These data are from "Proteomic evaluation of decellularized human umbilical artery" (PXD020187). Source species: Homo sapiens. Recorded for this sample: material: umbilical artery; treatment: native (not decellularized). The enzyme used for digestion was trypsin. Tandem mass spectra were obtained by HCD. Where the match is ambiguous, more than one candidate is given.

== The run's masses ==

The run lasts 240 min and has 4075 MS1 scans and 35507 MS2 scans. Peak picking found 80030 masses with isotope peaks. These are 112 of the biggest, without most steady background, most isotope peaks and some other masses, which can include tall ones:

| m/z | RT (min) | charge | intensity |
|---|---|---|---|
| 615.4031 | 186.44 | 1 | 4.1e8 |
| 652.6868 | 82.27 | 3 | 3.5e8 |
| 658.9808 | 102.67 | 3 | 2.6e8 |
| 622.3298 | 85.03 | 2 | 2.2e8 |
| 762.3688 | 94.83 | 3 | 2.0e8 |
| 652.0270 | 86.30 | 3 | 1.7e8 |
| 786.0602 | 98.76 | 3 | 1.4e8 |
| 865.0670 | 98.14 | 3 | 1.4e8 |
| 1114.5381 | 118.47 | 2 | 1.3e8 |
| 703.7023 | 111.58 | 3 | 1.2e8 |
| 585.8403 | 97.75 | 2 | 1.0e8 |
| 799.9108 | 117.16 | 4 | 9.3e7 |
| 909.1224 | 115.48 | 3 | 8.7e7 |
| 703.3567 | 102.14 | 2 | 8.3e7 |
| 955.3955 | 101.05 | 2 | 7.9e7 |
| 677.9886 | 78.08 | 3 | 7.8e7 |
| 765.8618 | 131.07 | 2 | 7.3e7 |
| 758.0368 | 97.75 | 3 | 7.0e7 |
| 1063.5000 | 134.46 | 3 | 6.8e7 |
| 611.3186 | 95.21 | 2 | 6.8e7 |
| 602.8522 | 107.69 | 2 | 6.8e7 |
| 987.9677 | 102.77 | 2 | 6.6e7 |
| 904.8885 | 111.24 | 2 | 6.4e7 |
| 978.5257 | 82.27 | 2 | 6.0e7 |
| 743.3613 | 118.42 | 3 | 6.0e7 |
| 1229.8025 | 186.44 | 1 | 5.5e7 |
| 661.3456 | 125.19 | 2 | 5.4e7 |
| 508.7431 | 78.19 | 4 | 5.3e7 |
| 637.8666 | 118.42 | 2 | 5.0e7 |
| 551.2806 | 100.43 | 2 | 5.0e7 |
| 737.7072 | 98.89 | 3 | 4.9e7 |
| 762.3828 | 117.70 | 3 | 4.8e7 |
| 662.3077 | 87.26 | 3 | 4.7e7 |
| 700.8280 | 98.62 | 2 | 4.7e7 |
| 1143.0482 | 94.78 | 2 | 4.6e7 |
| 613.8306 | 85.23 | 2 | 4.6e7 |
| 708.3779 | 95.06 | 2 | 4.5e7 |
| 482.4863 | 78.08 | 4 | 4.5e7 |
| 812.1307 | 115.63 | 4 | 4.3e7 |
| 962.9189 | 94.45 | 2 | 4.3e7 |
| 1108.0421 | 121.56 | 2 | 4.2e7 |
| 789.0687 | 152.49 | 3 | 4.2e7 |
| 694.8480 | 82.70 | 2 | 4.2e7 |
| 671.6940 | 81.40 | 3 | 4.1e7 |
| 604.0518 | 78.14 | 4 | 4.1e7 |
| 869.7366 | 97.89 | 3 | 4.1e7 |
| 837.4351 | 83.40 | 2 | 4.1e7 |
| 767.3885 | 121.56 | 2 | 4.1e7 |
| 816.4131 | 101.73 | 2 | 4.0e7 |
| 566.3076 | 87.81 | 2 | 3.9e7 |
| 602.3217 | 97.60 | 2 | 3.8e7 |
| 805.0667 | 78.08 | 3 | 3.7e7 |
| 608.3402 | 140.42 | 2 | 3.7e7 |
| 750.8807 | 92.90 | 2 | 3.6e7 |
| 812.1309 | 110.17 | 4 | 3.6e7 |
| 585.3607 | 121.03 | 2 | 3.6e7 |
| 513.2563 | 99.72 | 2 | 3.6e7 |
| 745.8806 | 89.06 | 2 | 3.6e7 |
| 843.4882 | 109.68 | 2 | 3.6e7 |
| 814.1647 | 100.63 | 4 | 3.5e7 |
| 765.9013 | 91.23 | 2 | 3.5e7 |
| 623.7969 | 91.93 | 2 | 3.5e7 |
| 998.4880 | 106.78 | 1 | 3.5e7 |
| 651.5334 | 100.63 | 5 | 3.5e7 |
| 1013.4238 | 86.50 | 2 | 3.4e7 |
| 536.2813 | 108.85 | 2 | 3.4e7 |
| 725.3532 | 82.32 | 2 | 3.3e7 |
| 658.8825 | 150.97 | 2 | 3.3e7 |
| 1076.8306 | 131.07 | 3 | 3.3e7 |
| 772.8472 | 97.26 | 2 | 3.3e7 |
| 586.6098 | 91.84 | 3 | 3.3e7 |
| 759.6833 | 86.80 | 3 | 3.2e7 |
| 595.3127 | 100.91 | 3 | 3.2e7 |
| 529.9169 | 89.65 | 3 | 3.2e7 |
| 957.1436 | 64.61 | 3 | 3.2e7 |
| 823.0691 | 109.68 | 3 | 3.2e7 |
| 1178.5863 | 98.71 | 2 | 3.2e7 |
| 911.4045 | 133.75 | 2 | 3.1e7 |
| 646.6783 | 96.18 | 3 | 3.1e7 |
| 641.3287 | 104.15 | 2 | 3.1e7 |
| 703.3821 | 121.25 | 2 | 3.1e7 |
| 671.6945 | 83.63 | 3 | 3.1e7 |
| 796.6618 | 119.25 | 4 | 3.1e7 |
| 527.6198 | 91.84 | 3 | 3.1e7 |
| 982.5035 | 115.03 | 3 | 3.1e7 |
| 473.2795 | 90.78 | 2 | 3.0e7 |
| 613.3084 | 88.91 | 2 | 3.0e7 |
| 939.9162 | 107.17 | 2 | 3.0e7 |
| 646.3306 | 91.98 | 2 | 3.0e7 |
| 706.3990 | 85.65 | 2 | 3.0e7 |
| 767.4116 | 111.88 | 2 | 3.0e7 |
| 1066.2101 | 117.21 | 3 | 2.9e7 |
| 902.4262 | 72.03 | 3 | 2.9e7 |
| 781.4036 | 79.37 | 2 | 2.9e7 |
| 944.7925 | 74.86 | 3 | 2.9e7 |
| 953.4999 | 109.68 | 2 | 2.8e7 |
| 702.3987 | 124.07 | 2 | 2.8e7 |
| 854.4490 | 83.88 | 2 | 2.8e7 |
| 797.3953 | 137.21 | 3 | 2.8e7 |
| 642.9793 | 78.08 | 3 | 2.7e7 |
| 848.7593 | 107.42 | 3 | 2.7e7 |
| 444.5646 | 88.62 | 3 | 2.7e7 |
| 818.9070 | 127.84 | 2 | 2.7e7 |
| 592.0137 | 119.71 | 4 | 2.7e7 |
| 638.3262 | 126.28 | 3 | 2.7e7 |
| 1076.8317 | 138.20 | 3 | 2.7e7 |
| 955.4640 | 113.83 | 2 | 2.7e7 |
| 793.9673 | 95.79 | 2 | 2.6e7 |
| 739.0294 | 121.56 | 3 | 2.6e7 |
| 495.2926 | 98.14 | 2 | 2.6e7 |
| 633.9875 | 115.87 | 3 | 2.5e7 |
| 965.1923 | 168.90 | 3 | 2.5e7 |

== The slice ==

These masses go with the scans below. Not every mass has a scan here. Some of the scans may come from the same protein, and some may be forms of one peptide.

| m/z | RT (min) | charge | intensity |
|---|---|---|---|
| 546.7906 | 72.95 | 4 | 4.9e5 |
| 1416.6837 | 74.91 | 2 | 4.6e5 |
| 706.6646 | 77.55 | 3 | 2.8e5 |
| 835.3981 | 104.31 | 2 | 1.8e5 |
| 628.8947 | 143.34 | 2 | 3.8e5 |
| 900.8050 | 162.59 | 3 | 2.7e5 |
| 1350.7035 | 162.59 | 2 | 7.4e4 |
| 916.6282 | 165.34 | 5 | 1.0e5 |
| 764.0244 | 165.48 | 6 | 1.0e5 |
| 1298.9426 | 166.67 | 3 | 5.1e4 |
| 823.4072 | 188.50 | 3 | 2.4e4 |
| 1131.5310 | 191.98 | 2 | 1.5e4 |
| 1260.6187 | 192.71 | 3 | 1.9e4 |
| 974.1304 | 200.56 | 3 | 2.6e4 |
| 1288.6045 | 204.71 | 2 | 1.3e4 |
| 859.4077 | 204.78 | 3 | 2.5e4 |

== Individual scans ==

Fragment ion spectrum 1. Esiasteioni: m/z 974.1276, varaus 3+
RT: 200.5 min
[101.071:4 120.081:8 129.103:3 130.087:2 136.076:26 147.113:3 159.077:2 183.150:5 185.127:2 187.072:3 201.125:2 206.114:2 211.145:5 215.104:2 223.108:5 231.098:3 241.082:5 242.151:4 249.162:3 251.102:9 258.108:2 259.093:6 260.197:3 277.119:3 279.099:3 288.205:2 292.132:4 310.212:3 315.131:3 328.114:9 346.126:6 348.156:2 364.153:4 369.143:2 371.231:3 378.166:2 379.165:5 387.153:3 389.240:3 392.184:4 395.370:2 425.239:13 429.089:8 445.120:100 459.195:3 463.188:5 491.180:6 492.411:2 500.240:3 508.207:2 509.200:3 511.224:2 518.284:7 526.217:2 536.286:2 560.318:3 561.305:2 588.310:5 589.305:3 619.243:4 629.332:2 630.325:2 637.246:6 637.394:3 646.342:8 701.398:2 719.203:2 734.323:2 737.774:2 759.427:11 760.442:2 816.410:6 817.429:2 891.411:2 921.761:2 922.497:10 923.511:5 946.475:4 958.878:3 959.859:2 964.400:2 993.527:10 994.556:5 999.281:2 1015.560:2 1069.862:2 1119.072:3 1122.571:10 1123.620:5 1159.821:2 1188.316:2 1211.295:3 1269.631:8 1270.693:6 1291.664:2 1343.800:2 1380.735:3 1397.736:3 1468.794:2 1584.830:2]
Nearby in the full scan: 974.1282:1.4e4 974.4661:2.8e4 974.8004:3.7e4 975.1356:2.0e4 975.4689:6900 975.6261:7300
Peak assignments:
  147.113 y1
  260.197 y2
  389.240 y3
  518.284 y4
  646.342 y5
  759.427 y6
  922.497 y7
  993.527 y8
  1122.571 y9
  1269.631 y10
  259.093 b2
  346.126 b3
  637.246 b5
  129.103 y1-H2O
  130.087 y1-NH3
  371.231 y3-H2O
  241.082 b2-H2O
  328.114 b3-H2O
  491.180 b4-H2O
  619.243 b5-H2O
  231.098 a2
  310.212 int PIV
  315.131 int DAQ
  348.156 int FEA
  364.153 int EAY
  369.143 int QEE-H2O
  378.166 int VDY
  379.165 int SYQ
  387.153 int QEE
  392.184 int DYI
  425.239 int PIVD
  500.240 int LQEE
  508.207 int ESYQ
  101.071 imm. Q
  120.081 imm. F
  136.076 imm. Y
Peptide: EESYQPIVDYIDAQFEAYLQEELK (0.99)
Protein: Septin-10 (SEPTIN10, Q9P0V9)

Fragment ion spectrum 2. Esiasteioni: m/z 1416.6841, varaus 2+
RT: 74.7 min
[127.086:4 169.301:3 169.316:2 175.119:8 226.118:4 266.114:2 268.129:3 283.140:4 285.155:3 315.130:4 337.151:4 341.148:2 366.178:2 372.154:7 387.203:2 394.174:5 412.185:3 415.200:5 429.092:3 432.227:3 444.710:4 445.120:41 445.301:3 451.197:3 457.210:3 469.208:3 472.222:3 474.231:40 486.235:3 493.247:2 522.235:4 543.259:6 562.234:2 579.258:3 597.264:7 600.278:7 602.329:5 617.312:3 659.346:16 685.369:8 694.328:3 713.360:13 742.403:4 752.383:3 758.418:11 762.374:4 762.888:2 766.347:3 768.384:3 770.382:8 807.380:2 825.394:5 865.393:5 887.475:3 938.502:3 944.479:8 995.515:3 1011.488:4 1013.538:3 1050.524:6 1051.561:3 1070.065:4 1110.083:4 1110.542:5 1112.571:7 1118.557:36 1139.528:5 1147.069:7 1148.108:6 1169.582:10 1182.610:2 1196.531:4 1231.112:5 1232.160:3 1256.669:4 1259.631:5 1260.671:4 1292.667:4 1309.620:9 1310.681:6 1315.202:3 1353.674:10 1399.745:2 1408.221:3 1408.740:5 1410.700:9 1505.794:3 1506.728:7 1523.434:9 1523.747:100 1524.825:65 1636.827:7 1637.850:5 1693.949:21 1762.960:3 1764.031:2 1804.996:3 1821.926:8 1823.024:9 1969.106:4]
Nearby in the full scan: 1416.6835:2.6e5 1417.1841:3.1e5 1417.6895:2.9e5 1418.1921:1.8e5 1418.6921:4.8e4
Peak assignments:
  175.119 y1
  1410.700 y13
  562.234 b6
  1309.620 b12
  1523.747 b14
  762.374 b14++
  1505.794 y14-H2O
  944.479 y17-H2O++
  1506.728 b14-NH3
Peptide: M[Oxidation]SAGQALDHPWVITM[Oxidation]AAGSSMKNLQR (0.30) / M[Oxidation]SAGQALDHPWVITMAAGSSM[Oxidation]KNLQR (0.30)
Protein: Serine/threonine-protein kinase H2 (PSKH2, Q96QS6), if the peptide is right

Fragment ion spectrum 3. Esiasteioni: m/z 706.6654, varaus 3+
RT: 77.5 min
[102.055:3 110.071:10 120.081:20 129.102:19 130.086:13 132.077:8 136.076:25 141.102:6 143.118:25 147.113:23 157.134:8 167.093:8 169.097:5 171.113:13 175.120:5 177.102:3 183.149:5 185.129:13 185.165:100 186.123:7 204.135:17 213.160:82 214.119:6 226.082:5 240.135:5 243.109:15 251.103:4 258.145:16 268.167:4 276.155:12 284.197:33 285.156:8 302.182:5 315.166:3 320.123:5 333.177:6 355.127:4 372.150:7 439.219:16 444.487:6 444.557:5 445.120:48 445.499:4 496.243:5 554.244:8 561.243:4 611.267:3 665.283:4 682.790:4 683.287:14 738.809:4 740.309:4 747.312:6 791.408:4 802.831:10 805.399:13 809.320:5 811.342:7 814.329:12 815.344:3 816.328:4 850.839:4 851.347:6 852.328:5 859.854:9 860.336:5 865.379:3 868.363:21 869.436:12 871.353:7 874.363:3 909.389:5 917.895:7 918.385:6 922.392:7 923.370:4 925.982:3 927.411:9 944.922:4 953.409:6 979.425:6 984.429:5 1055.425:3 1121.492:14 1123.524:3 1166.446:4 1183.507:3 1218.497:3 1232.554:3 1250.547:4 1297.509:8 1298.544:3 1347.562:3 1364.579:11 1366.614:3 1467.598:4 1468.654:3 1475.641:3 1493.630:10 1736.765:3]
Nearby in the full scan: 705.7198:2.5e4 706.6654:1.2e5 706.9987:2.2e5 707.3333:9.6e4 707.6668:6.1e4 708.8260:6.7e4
Peak assignments:
  147.113 y1
  276.155 y2
  439.219 y3
  554.244 y4
  683.287 y5
  814.329 y6
  927.411 y7
  1121.492 y8
  561.243 y8++
  1250.547 y9
  1364.579 y10
  682.790 y10++
  1493.630 y11
  747.312 y11++
  811.342 y12++
  868.363 y13++
  917.895 y14++
  953.409 y15++
  213.160 b2
  284.197 b3
  129.102 y1-H2O
  130.086 y1-NH3
  258.145 y2-H2O
  665.283 y5-H2O
  1347.562 y10-NH3
  738.809 y11-NH3++
  802.831 y12-NH3++
  859.854 y13-NH3++
  185.165 a2
  143.118 int AV-CO
  157.134 int LA-CO
  171.113 int AV
  185.129 int LA
  186.123 int VN-CO
  214.119 int VN
  243.109 int NQ
  285.156 int AVN
  372.150 int NQE
  102.055 imm. E
  110.071 imm. H
  136.076 imm. Y
Peptide: VLAVNQENEH[Carbamidomethyl]LMEDYEK (0.75)
Protein: Alpha-actinin-4 (ACTN4, O43707), if the peptide is right

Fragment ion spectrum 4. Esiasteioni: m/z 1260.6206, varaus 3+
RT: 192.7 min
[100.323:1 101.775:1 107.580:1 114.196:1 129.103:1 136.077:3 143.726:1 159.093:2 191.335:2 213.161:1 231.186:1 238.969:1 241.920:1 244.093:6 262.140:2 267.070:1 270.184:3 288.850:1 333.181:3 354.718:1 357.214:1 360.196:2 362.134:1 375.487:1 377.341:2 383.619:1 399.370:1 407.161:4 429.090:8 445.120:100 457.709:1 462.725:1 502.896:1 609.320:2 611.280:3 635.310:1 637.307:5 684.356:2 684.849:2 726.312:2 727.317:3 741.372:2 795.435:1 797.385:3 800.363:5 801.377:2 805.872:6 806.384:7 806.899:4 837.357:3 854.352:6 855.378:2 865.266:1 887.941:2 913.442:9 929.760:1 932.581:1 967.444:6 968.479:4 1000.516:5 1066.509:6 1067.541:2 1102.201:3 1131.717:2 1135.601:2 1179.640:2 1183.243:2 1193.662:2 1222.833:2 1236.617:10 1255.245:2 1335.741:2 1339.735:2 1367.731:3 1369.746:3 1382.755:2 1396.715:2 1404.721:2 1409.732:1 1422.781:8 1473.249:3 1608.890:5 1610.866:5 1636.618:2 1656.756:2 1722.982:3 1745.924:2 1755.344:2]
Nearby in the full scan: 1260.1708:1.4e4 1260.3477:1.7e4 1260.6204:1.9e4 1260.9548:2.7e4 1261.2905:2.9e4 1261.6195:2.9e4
Peak assignments:
  262.140 y2
  333.181 y3
  854.352 y7
  967.444 y8
  1066.509 y9
  1236.617 y11
  800.363 b7
  913.442 b8
  805.872 b15++
  129.103 y1-H2O
  1404.721 y13-H2O
  887.941 y16-H2O++
  136.077 imm. Y
  159.093 imm. W
Peptide: SPDSLHYISPNGVNEYLTALWSVGLVIQDYDADK (0.90)
Protein: Copine-3 (CPNE3, O75131)

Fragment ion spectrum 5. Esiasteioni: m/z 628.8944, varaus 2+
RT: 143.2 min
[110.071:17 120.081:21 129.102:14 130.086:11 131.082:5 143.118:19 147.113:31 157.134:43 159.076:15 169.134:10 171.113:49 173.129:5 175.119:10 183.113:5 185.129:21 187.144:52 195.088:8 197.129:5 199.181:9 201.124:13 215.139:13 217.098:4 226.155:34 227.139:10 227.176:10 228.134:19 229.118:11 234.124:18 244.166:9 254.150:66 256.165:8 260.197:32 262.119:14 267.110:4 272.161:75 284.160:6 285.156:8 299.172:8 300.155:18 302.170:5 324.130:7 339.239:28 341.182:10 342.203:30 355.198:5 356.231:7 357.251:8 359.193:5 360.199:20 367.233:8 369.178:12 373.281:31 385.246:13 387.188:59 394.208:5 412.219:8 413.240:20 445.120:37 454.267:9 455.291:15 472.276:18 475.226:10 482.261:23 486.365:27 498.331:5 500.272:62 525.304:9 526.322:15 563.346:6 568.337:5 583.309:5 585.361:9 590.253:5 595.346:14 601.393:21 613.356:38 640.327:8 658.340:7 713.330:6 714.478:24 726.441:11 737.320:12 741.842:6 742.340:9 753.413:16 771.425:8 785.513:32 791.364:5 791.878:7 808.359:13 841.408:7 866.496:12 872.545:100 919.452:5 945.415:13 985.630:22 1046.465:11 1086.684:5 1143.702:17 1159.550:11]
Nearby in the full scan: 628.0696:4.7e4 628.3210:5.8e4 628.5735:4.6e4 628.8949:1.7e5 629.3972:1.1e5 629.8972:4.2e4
Peak assignments:
  147.113 y1
  260.197 y2
  373.281 y3
  486.365 y4
  601.393 y5
  714.478 y6
  785.513 y7
  872.545 y8
  985.630 y9
  1086.684 y10
  1143.702 y11
  171.113 b2
  272.161 b3
  385.246 b4
  472.276 b5
  771.425 b8
  129.102 y1-H2O
  130.086 y1-NH3
  563.346 y11-H2O++
  254.150 b3-H2O
  367.233 b4-H2O
  454.267 b5-H2O
  525.304 b6-H2O
  753.413 b8-H2O
  866.496 b9-H2O
  143.118 a2
  244.166 a3
  357.251 a4
  284.160 int TLS-H2O
  300.155 int ALD
  302.170 int TLS
  342.203 int LDI
  359.193 int GTLS
  387.188 int SALD
  413.240 int ALDI
Peptide: LGTLSALDILIK (0.99)
Protein: Cullin-associated NEDD8-dissociated protein 1 (CAND1, Q86VP6)

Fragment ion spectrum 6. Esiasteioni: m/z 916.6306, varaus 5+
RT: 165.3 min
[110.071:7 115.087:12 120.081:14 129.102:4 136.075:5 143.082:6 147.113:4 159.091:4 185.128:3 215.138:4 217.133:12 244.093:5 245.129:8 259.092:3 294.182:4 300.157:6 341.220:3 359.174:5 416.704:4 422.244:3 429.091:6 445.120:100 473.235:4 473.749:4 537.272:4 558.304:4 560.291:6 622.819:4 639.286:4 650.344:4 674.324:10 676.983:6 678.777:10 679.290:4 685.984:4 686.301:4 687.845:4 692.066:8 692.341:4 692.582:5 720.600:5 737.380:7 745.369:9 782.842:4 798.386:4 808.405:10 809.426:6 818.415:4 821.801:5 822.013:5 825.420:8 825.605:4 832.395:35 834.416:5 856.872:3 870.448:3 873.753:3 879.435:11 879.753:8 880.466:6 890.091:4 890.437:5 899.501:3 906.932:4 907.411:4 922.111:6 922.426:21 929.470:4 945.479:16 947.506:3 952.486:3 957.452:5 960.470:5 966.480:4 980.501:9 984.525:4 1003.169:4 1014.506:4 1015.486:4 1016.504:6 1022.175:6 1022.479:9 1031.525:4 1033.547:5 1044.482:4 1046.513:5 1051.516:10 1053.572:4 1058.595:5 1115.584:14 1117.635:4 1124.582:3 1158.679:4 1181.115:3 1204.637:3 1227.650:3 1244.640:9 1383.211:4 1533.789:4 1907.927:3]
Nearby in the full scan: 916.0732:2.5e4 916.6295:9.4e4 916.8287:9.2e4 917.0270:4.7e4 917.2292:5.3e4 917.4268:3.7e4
Peak assignments:
  147.113 y1
  294.182 y2
  422.244 y3
  537.272 y4
  674.324 y5
  745.369 y6
  832.395 y7
  416.704 y7++
  945.479 y8
  473.235 y8++
  1115.584 y10
  558.304 y10++
  1244.640 y11
  622.819 y11++
  808.405 y14++
  1033.547 y18++
  957.452 b8
  129.102 y1-H2O
  929.470 a8
  300.157 int IEG
  359.174 int PFN
  110.071 imm. H
  120.081 imm. F
  159.091 imm. W
Peptide: RAAPFNNWM[Oxidation]ESAMEDLQDMFIVHTIEEIEGLISAHDQFK (0.50) / RAAPFNNWMESAM[Oxidation]EDLQDMFIVHTIEEIEGLISAHDQFK (0.20) / RAAPFNNWMESAMEDLQDM[Oxidation]FIVHTIEEIEGLISAHDQFK (0.15)
Protein: Alpha-actinin-4 (ACTN4, O43707)

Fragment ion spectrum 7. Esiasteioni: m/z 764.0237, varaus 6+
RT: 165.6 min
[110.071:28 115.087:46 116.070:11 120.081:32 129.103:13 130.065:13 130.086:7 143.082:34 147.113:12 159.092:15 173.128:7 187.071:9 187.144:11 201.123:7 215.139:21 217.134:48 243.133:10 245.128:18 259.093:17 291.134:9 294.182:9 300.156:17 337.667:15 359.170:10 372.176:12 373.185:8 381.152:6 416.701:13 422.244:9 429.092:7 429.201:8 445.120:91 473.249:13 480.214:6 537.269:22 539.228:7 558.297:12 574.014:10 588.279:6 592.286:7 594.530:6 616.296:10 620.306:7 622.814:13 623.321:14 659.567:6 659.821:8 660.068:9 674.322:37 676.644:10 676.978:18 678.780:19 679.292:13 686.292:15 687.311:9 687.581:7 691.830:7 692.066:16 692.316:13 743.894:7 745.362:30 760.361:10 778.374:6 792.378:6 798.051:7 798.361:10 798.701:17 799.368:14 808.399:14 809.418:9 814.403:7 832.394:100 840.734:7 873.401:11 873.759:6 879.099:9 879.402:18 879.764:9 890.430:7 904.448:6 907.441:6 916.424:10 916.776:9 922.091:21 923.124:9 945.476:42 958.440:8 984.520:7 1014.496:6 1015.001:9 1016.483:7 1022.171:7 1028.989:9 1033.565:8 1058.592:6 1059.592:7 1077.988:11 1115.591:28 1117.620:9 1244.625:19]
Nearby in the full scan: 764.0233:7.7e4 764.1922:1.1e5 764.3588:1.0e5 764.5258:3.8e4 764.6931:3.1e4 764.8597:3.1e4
Peak assignments:
  147.113 y1
  294.182 y2
  422.244 y3
  537.269 y4
  674.322 y5
  337.667 y5++
  745.362 y6
  373.185 y6++
  832.394 y7
  416.701 y7++
  945.476 y8
  473.249 y8++
  1115.591 y10
  558.297 y10++
  1244.625 y11
  622.814 y11++
  808.399 y14++
  129.103 y1-H2O
  130.086 y1-NH3
  687.311 b12-H2O++
  300.156 int IEG
  359.170 int PFN
  372.176 int IEE
  381.152 int HDQ
  429.201 int EIEG
  110.071 imm. H
  120.081 imm. F
  159.092 imm. W
  623.321 y11++ iso1
Peptide: RAAPFNNWM[Oxidation]ESAMEDLQDMFIVHTIEEIEGLISAHDQFK (0.40) / RAAPFNNWMESAM[Oxidation]EDLQDMFIVHTIEEIEGLISAHDQFK (0.25) / RAAPFNNWMESAMEDLQDM[Oxidation]FIVHTIEEIEGLISAHDQFK (0.20)
Protein: Alpha-actinin-4 (ACTN4, O43707)

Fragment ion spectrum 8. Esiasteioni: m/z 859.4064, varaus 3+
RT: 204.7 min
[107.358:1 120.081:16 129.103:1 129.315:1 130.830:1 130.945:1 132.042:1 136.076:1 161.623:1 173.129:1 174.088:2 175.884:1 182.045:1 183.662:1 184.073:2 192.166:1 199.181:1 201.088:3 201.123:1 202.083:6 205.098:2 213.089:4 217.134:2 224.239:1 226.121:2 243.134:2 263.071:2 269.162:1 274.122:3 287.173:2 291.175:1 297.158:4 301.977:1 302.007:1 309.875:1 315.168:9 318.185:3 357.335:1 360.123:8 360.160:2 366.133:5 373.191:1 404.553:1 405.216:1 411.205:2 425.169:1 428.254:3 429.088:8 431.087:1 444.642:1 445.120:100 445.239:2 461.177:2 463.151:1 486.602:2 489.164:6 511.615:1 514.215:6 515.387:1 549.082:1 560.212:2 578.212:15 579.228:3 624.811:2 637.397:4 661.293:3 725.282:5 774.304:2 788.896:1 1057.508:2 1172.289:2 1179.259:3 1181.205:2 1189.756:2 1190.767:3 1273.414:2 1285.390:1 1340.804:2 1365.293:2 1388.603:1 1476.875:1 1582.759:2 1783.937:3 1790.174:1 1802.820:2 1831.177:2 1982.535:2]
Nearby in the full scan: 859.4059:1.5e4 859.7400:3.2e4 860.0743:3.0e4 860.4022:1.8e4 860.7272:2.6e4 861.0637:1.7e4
Peak assignments:
  366.133 y3
  578.212 y5
  725.282 y6
  202.083 b2
  315.168 b3
  428.254 b4
  201.088 y2-H2O
  463.151 y4-H2O
  514.215 y5-CH4SO
  184.073 b2-H2O
  297.158 b3-H2O
  174.088 a2
  287.173 a3
  318.185 int GFL
  360.123 int PDM[Oxidation]
  405.216 int IFSG
  489.164 int PDM[Oxidation]E
  120.081 imm. F
Peptide: NSLLGMEGANSIFSGFLLFPDM[Oxidation]EA (0.90)
Protein: Complement C1q subcomponent subunit B (C1QB, P02746)

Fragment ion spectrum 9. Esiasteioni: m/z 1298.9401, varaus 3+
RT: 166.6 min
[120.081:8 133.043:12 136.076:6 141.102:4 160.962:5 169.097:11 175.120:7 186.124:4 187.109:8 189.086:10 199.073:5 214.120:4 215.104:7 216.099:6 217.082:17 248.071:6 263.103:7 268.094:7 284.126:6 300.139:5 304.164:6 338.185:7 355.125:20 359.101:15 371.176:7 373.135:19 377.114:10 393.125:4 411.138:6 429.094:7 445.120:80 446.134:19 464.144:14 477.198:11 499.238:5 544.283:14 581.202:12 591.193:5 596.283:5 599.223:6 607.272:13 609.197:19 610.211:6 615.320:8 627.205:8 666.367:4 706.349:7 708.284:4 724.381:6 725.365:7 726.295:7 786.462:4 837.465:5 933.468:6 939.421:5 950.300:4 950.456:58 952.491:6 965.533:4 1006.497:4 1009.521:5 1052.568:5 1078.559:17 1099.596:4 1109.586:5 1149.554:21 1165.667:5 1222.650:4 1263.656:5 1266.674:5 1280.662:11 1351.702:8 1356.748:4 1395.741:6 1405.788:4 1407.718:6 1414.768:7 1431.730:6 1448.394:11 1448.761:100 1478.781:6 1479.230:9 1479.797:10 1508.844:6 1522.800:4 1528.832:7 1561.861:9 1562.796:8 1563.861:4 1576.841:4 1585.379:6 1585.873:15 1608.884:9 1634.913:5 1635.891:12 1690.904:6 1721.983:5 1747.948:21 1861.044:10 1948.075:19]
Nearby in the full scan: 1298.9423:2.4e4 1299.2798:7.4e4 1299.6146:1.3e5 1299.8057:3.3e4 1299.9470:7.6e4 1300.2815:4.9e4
Peak assignments:
  175.120 y1
  304.164 y2
  607.272 y5
  706.349 y6
  950.456 y8
  1149.554 y10
  1263.656 y24++
  217.082 b2
  377.114 b3
  464.144 b4
  627.205 b5
  199.073 b2-H2O
  359.101 b3-H2O
  446.134 b4-H2O
  609.197 b5-H2O
  189.086 a2
  216.099 int SGA
  300.139 int PAM
  338.185 int ISH
  371.176 int PAMA
  393.125 int C[Carbamidomethyl]SY-H2O
  411.138 int C[Carbamidomethyl]SY
  499.238 int PAMAQ
  120.081 imm. F
  133.043 imm. C(cam)
  136.076 imm. Y
Peptide: DTC[Carbamidomethyl]SYVNVEDVSGAISHLSLGEIPAMAQPFVSSEER (0.90)
Protein: Isoform GN-1 of Glycogenin-1 (GYG1, P46976-2)

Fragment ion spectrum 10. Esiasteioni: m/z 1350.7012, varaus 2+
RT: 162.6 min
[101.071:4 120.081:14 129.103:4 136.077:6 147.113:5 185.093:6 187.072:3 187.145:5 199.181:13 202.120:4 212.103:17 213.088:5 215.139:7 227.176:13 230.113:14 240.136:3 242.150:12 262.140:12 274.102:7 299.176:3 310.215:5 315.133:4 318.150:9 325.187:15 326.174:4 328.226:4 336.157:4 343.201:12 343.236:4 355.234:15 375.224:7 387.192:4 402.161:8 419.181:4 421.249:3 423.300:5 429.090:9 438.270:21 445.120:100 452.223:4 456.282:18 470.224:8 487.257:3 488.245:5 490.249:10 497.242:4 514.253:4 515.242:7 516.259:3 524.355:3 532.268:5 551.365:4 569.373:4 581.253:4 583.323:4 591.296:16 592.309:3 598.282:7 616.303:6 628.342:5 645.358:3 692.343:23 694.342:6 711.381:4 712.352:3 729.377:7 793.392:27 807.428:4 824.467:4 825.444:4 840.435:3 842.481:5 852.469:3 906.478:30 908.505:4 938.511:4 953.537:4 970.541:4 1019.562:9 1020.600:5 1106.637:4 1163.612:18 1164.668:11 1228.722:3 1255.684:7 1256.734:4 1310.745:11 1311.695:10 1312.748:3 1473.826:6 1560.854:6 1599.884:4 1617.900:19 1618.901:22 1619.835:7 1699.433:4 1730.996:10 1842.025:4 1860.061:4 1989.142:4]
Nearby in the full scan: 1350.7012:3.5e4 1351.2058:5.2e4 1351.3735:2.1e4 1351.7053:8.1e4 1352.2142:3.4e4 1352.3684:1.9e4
Peak assignments:
  147.113 y1
  262.140 y2
  375.224 y3
  490.249 y4
  591.296 y5
  692.343 y6
  793.392 y7
  906.478 y8
  1019.562 y9
  1163.612 y11
  227.176 b2
  355.234 b3
  456.282 b4
  569.373 b5
  129.103 y1-H2O
  438.270 b4-H2O
  825.444 b8-NH3
  199.181 a2
  274.102 int SGE
  328.226 int ILT
  402.161 int SGEQ
  101.071 imm. Q
  120.081 imm. F
  136.077 imm. Y
Peptide: ILQTLSGEQIGSYFGSILTTTDIDK (0.99)
Protein: Integrin alpha-1 (ITGA1, P56199)

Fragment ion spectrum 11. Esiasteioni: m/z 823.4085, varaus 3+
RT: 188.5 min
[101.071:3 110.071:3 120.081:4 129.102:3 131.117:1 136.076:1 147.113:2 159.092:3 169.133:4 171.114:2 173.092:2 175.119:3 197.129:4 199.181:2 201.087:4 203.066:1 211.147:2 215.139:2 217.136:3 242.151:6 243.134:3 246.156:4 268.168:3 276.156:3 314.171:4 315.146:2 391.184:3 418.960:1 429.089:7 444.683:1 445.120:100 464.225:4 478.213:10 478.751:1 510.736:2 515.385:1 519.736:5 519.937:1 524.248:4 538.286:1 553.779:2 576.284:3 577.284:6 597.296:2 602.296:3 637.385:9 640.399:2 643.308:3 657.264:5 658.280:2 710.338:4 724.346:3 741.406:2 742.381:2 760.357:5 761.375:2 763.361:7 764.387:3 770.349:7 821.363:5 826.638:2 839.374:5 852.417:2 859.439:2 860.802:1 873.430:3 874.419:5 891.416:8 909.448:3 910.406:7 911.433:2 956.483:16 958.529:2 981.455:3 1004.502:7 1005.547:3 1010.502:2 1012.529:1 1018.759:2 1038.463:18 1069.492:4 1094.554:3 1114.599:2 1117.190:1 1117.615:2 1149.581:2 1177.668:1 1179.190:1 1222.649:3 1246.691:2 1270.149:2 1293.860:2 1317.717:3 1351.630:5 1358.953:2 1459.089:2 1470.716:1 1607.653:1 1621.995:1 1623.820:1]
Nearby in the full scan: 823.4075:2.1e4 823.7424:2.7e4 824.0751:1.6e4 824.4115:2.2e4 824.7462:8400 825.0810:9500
Peak assignments:
  147.113 y1
  276.156 y2
  391.184 y3
  478.213 y4
  577.284 y5
  763.361 y6
  891.416 y7
  1004.502 y8
  524.248 b5
  710.338 b6
  839.374 b7
  910.406 b8
  1038.463 b9
  519.736 b9++
  576.284 b10++
  1351.630 b12
  129.102 y1-H2O
  821.363 b7-H2O
  510.736 b9-H2O++
  724.346 b13-NH3++
  314.171 int IAE
  101.071 imm. Q
  110.071 imm. H
  159.092 imm. W
Peptide: ESVAHWEAQIAEIIQWVSDEK (0.99)
Protein: Serine/threonine-protein kinase MRCK beta (CDC42BPB, Q9Y5S2)

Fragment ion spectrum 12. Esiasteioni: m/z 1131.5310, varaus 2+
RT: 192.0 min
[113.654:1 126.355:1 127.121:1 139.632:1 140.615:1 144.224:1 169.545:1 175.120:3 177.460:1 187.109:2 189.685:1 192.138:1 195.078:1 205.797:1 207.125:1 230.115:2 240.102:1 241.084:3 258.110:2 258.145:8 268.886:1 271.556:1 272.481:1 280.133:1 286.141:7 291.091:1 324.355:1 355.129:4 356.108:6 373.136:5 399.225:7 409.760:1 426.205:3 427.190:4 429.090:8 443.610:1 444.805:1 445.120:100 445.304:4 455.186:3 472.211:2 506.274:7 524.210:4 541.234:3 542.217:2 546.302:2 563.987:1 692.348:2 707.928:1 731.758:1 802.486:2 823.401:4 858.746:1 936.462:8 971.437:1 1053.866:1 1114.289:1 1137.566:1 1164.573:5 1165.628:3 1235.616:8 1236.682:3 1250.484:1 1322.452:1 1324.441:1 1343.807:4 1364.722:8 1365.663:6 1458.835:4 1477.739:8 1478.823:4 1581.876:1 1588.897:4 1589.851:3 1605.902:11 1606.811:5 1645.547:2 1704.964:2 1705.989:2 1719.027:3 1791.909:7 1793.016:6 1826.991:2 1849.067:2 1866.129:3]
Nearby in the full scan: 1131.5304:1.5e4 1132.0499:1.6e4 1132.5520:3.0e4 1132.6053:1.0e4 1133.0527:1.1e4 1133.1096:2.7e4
Peak assignments:
  175.120 y1
  506.274 y4
  692.348 y6
  241.084 b2
  356.108 b3
  455.186 b4
  542.217 b5
  524.210 b5-H2O
Peptide: [Gln->pyro-Glu]-QEDVSVQLEALDIM[Oxidation]ADMLSR (0.90)
Protein: Cullin-associated NEDD8-dissociated protein 1 (CAND1, Q86VP6)

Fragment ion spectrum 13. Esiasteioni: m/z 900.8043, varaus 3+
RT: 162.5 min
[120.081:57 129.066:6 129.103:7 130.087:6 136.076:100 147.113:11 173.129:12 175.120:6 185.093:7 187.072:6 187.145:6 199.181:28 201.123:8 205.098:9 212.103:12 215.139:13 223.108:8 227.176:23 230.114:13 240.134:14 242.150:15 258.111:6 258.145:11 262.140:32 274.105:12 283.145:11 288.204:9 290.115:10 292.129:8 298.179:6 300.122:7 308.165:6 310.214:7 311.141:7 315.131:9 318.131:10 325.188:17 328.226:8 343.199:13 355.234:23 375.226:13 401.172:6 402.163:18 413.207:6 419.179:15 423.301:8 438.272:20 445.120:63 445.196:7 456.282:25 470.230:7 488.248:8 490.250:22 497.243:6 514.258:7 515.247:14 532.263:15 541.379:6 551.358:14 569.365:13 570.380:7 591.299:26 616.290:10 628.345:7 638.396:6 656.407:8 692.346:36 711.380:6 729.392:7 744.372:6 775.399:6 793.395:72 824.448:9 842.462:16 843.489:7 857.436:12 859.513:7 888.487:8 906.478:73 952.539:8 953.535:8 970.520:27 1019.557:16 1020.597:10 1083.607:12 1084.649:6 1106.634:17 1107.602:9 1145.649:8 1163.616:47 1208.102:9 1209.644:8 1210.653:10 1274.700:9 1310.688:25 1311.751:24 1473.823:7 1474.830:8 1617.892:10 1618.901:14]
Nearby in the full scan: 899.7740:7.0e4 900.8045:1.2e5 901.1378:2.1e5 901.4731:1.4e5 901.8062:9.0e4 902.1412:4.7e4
The same neutral mass as scan 10, in a different charge state and at about the same time. Shared peaks include scan 10's y3, y4, y5, y6, y7, y8, y9 and y11.
Peak assignments:
  147.113 y1
  262.140 y2
  375.226 y3
  490.250 y4
  591.299 y5
  692.346 y6
  793.395 y7
  906.478 y8
  1019.557 y9
  1163.616 y11
  1310.688 y12
  227.176 b2
  355.234 b3
  456.282 b4
  569.365 b5
  842.462 b8
  970.520 b9
  1083.607 b10
  129.103 y1-H2O
  130.087 y1-NH3
  857.436 y16-NH3++
  438.272 b4-H2O
  551.358 b5-H2O
  824.448 b8-H2O
  1209.644 b12-H2O
  199.181 a2
  173.129 int LS-CO
  187.072 int GE
  187.145 int TL-CO
  201.123 int LS
  205.098 int FG
  212.103 int QT-H2O
  215.139 int TL
  230.114 int QT
  240.134 int LSG-H2O
  242.150 int LQ
  258.111 int EQ
  258.145 int LSG
  274.105 int SGE
  283.145 int YF-CO
  292.129 int FGS
  310.214 int ILT-H2O
  311.141 int YF
  315.131 int GEQ
  318.131 int TTD
  325.188 int LQT-H2O
  328.226 int ILT
  343.199 int LQT
  402.163 int SGEQ
  419.179 int TTTD
  445.196 int TDID
  120.081 imm. F
  136.076 imm. Y
  1210.653 b12-H2O iso1
Peptide: ILQTLSGEQIGSYFGSILTTTDIDK (0.99)
Protein: Integrin alpha-1 (ITGA1, P56199)

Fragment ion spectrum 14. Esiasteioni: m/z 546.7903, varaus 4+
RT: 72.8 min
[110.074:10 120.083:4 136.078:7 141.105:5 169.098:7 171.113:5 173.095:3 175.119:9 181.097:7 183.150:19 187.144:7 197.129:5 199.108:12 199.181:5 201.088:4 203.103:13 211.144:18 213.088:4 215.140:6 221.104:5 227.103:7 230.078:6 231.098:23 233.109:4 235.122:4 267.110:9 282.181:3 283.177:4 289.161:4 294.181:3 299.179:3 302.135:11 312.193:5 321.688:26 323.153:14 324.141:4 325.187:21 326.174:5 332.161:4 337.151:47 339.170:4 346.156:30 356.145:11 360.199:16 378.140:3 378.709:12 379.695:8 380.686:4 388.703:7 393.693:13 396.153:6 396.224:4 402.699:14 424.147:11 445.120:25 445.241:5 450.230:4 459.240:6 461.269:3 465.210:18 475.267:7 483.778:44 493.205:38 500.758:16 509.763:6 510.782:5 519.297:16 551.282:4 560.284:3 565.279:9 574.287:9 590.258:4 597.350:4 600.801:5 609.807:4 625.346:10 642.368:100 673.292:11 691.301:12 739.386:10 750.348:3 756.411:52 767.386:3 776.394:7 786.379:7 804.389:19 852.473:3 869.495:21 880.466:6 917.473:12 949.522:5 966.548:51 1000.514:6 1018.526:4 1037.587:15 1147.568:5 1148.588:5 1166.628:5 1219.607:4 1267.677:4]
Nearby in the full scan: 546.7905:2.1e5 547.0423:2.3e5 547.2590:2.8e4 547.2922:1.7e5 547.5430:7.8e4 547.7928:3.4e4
Peak assignments:
  1037.587 y10
  519.297 y10++
  1166.628 y11
  1267.677 y12
  235.122 b2
  917.473 b9
  459.240 b9++
  1018.526 b10
  509.763 b10++
  1147.568 b11
  574.287 b11++
  510.782 y10-NH3++
  1148.588 y11-H2O
  776.394 y15-H2O++
  450.230 b9-H2O++
  1000.514 b10-H2O
  500.758 b10-H2O++
  565.279 b11-H2O++
  110.074 imm. H
Peptide: HPPVSPSSKTEKHSPVSPSAK (0.40)
Protein: Ankyrin-2 (ANK2, Q01484), if the peptide is right

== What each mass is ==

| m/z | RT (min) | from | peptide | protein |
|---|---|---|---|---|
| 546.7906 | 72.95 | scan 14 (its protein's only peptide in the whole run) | HPPVSPSSKTEKHSPVSPSAK (only a guess) | ANK2, if the peptide is right (rests on one peptide) |
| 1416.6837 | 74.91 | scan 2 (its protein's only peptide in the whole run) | M[Oxidation]SAGQALDHPWVITM[Oxidation]AAGSSMKNLQR (only a guess) | PSKH2, if the peptide is right (rests on one peptide) |
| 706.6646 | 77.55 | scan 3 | VLAVNQENEH[Carbamidomethyl]LMEDYEK (uncertain) | ACTN4, if the peptide is right |
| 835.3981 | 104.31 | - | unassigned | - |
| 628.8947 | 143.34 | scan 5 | LGTLSALDILIK | CAND1 |
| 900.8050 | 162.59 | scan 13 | ILQTLSGEQIGSYFGSILTTTDIDK | ITGA1 |
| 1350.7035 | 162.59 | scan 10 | ILQTLSGEQIGSYFGSILTTTDIDK | ITGA1 |
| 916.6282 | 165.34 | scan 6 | RAAPFNNWM[Oxidation]ESAMEDLQDMFIVHTIEEIEGLISAHDQFK (site uncertain) | ACTN4 |
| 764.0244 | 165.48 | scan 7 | RAAPFNNWM[Oxidation]ESAMEDLQDMFIVHTIEEIEGLISAHDQFK (site uncertain) | ACTN4 |
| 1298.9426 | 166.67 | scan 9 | DTC[Carbamidomethyl]SYVNVEDVSGAISHLSLGEIPAMAQPFVSSEER | GYG1 |
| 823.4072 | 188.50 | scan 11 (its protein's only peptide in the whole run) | ESVAHWEAQIAEIIQWVSDEK | CDC42BPB (rests on one peptide) |
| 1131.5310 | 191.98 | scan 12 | [Gln->pyro-Glu]-QEDVSVQLEALDIM[Oxidation]ADMLSR | CAND1 |
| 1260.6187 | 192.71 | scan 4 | SPDSLHYISPNGVNEYLTALWSVGLVIQDYDADK | CPNE3 |
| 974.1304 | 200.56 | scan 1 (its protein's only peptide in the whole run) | EESYQPIVDYIDAQFEAYLQEELK | SEPTIN10 (rests on one peptide) |
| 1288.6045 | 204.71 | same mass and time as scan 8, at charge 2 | NSLLGMEGANSIFSGFLLFPDM[Oxidation]EA | C1QB |
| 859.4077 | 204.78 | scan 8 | NSLLGMEGANSIFSGFLLFPDM[Oxidation]EA | C1QB |

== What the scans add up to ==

- Scans 5 and 12: 2 peptides of Cullin-associated NEDD8-dissociated protein 1 (CAND1, Q86VP6). These scans cover residues 145-164 and 668-679 of its 1230 residues.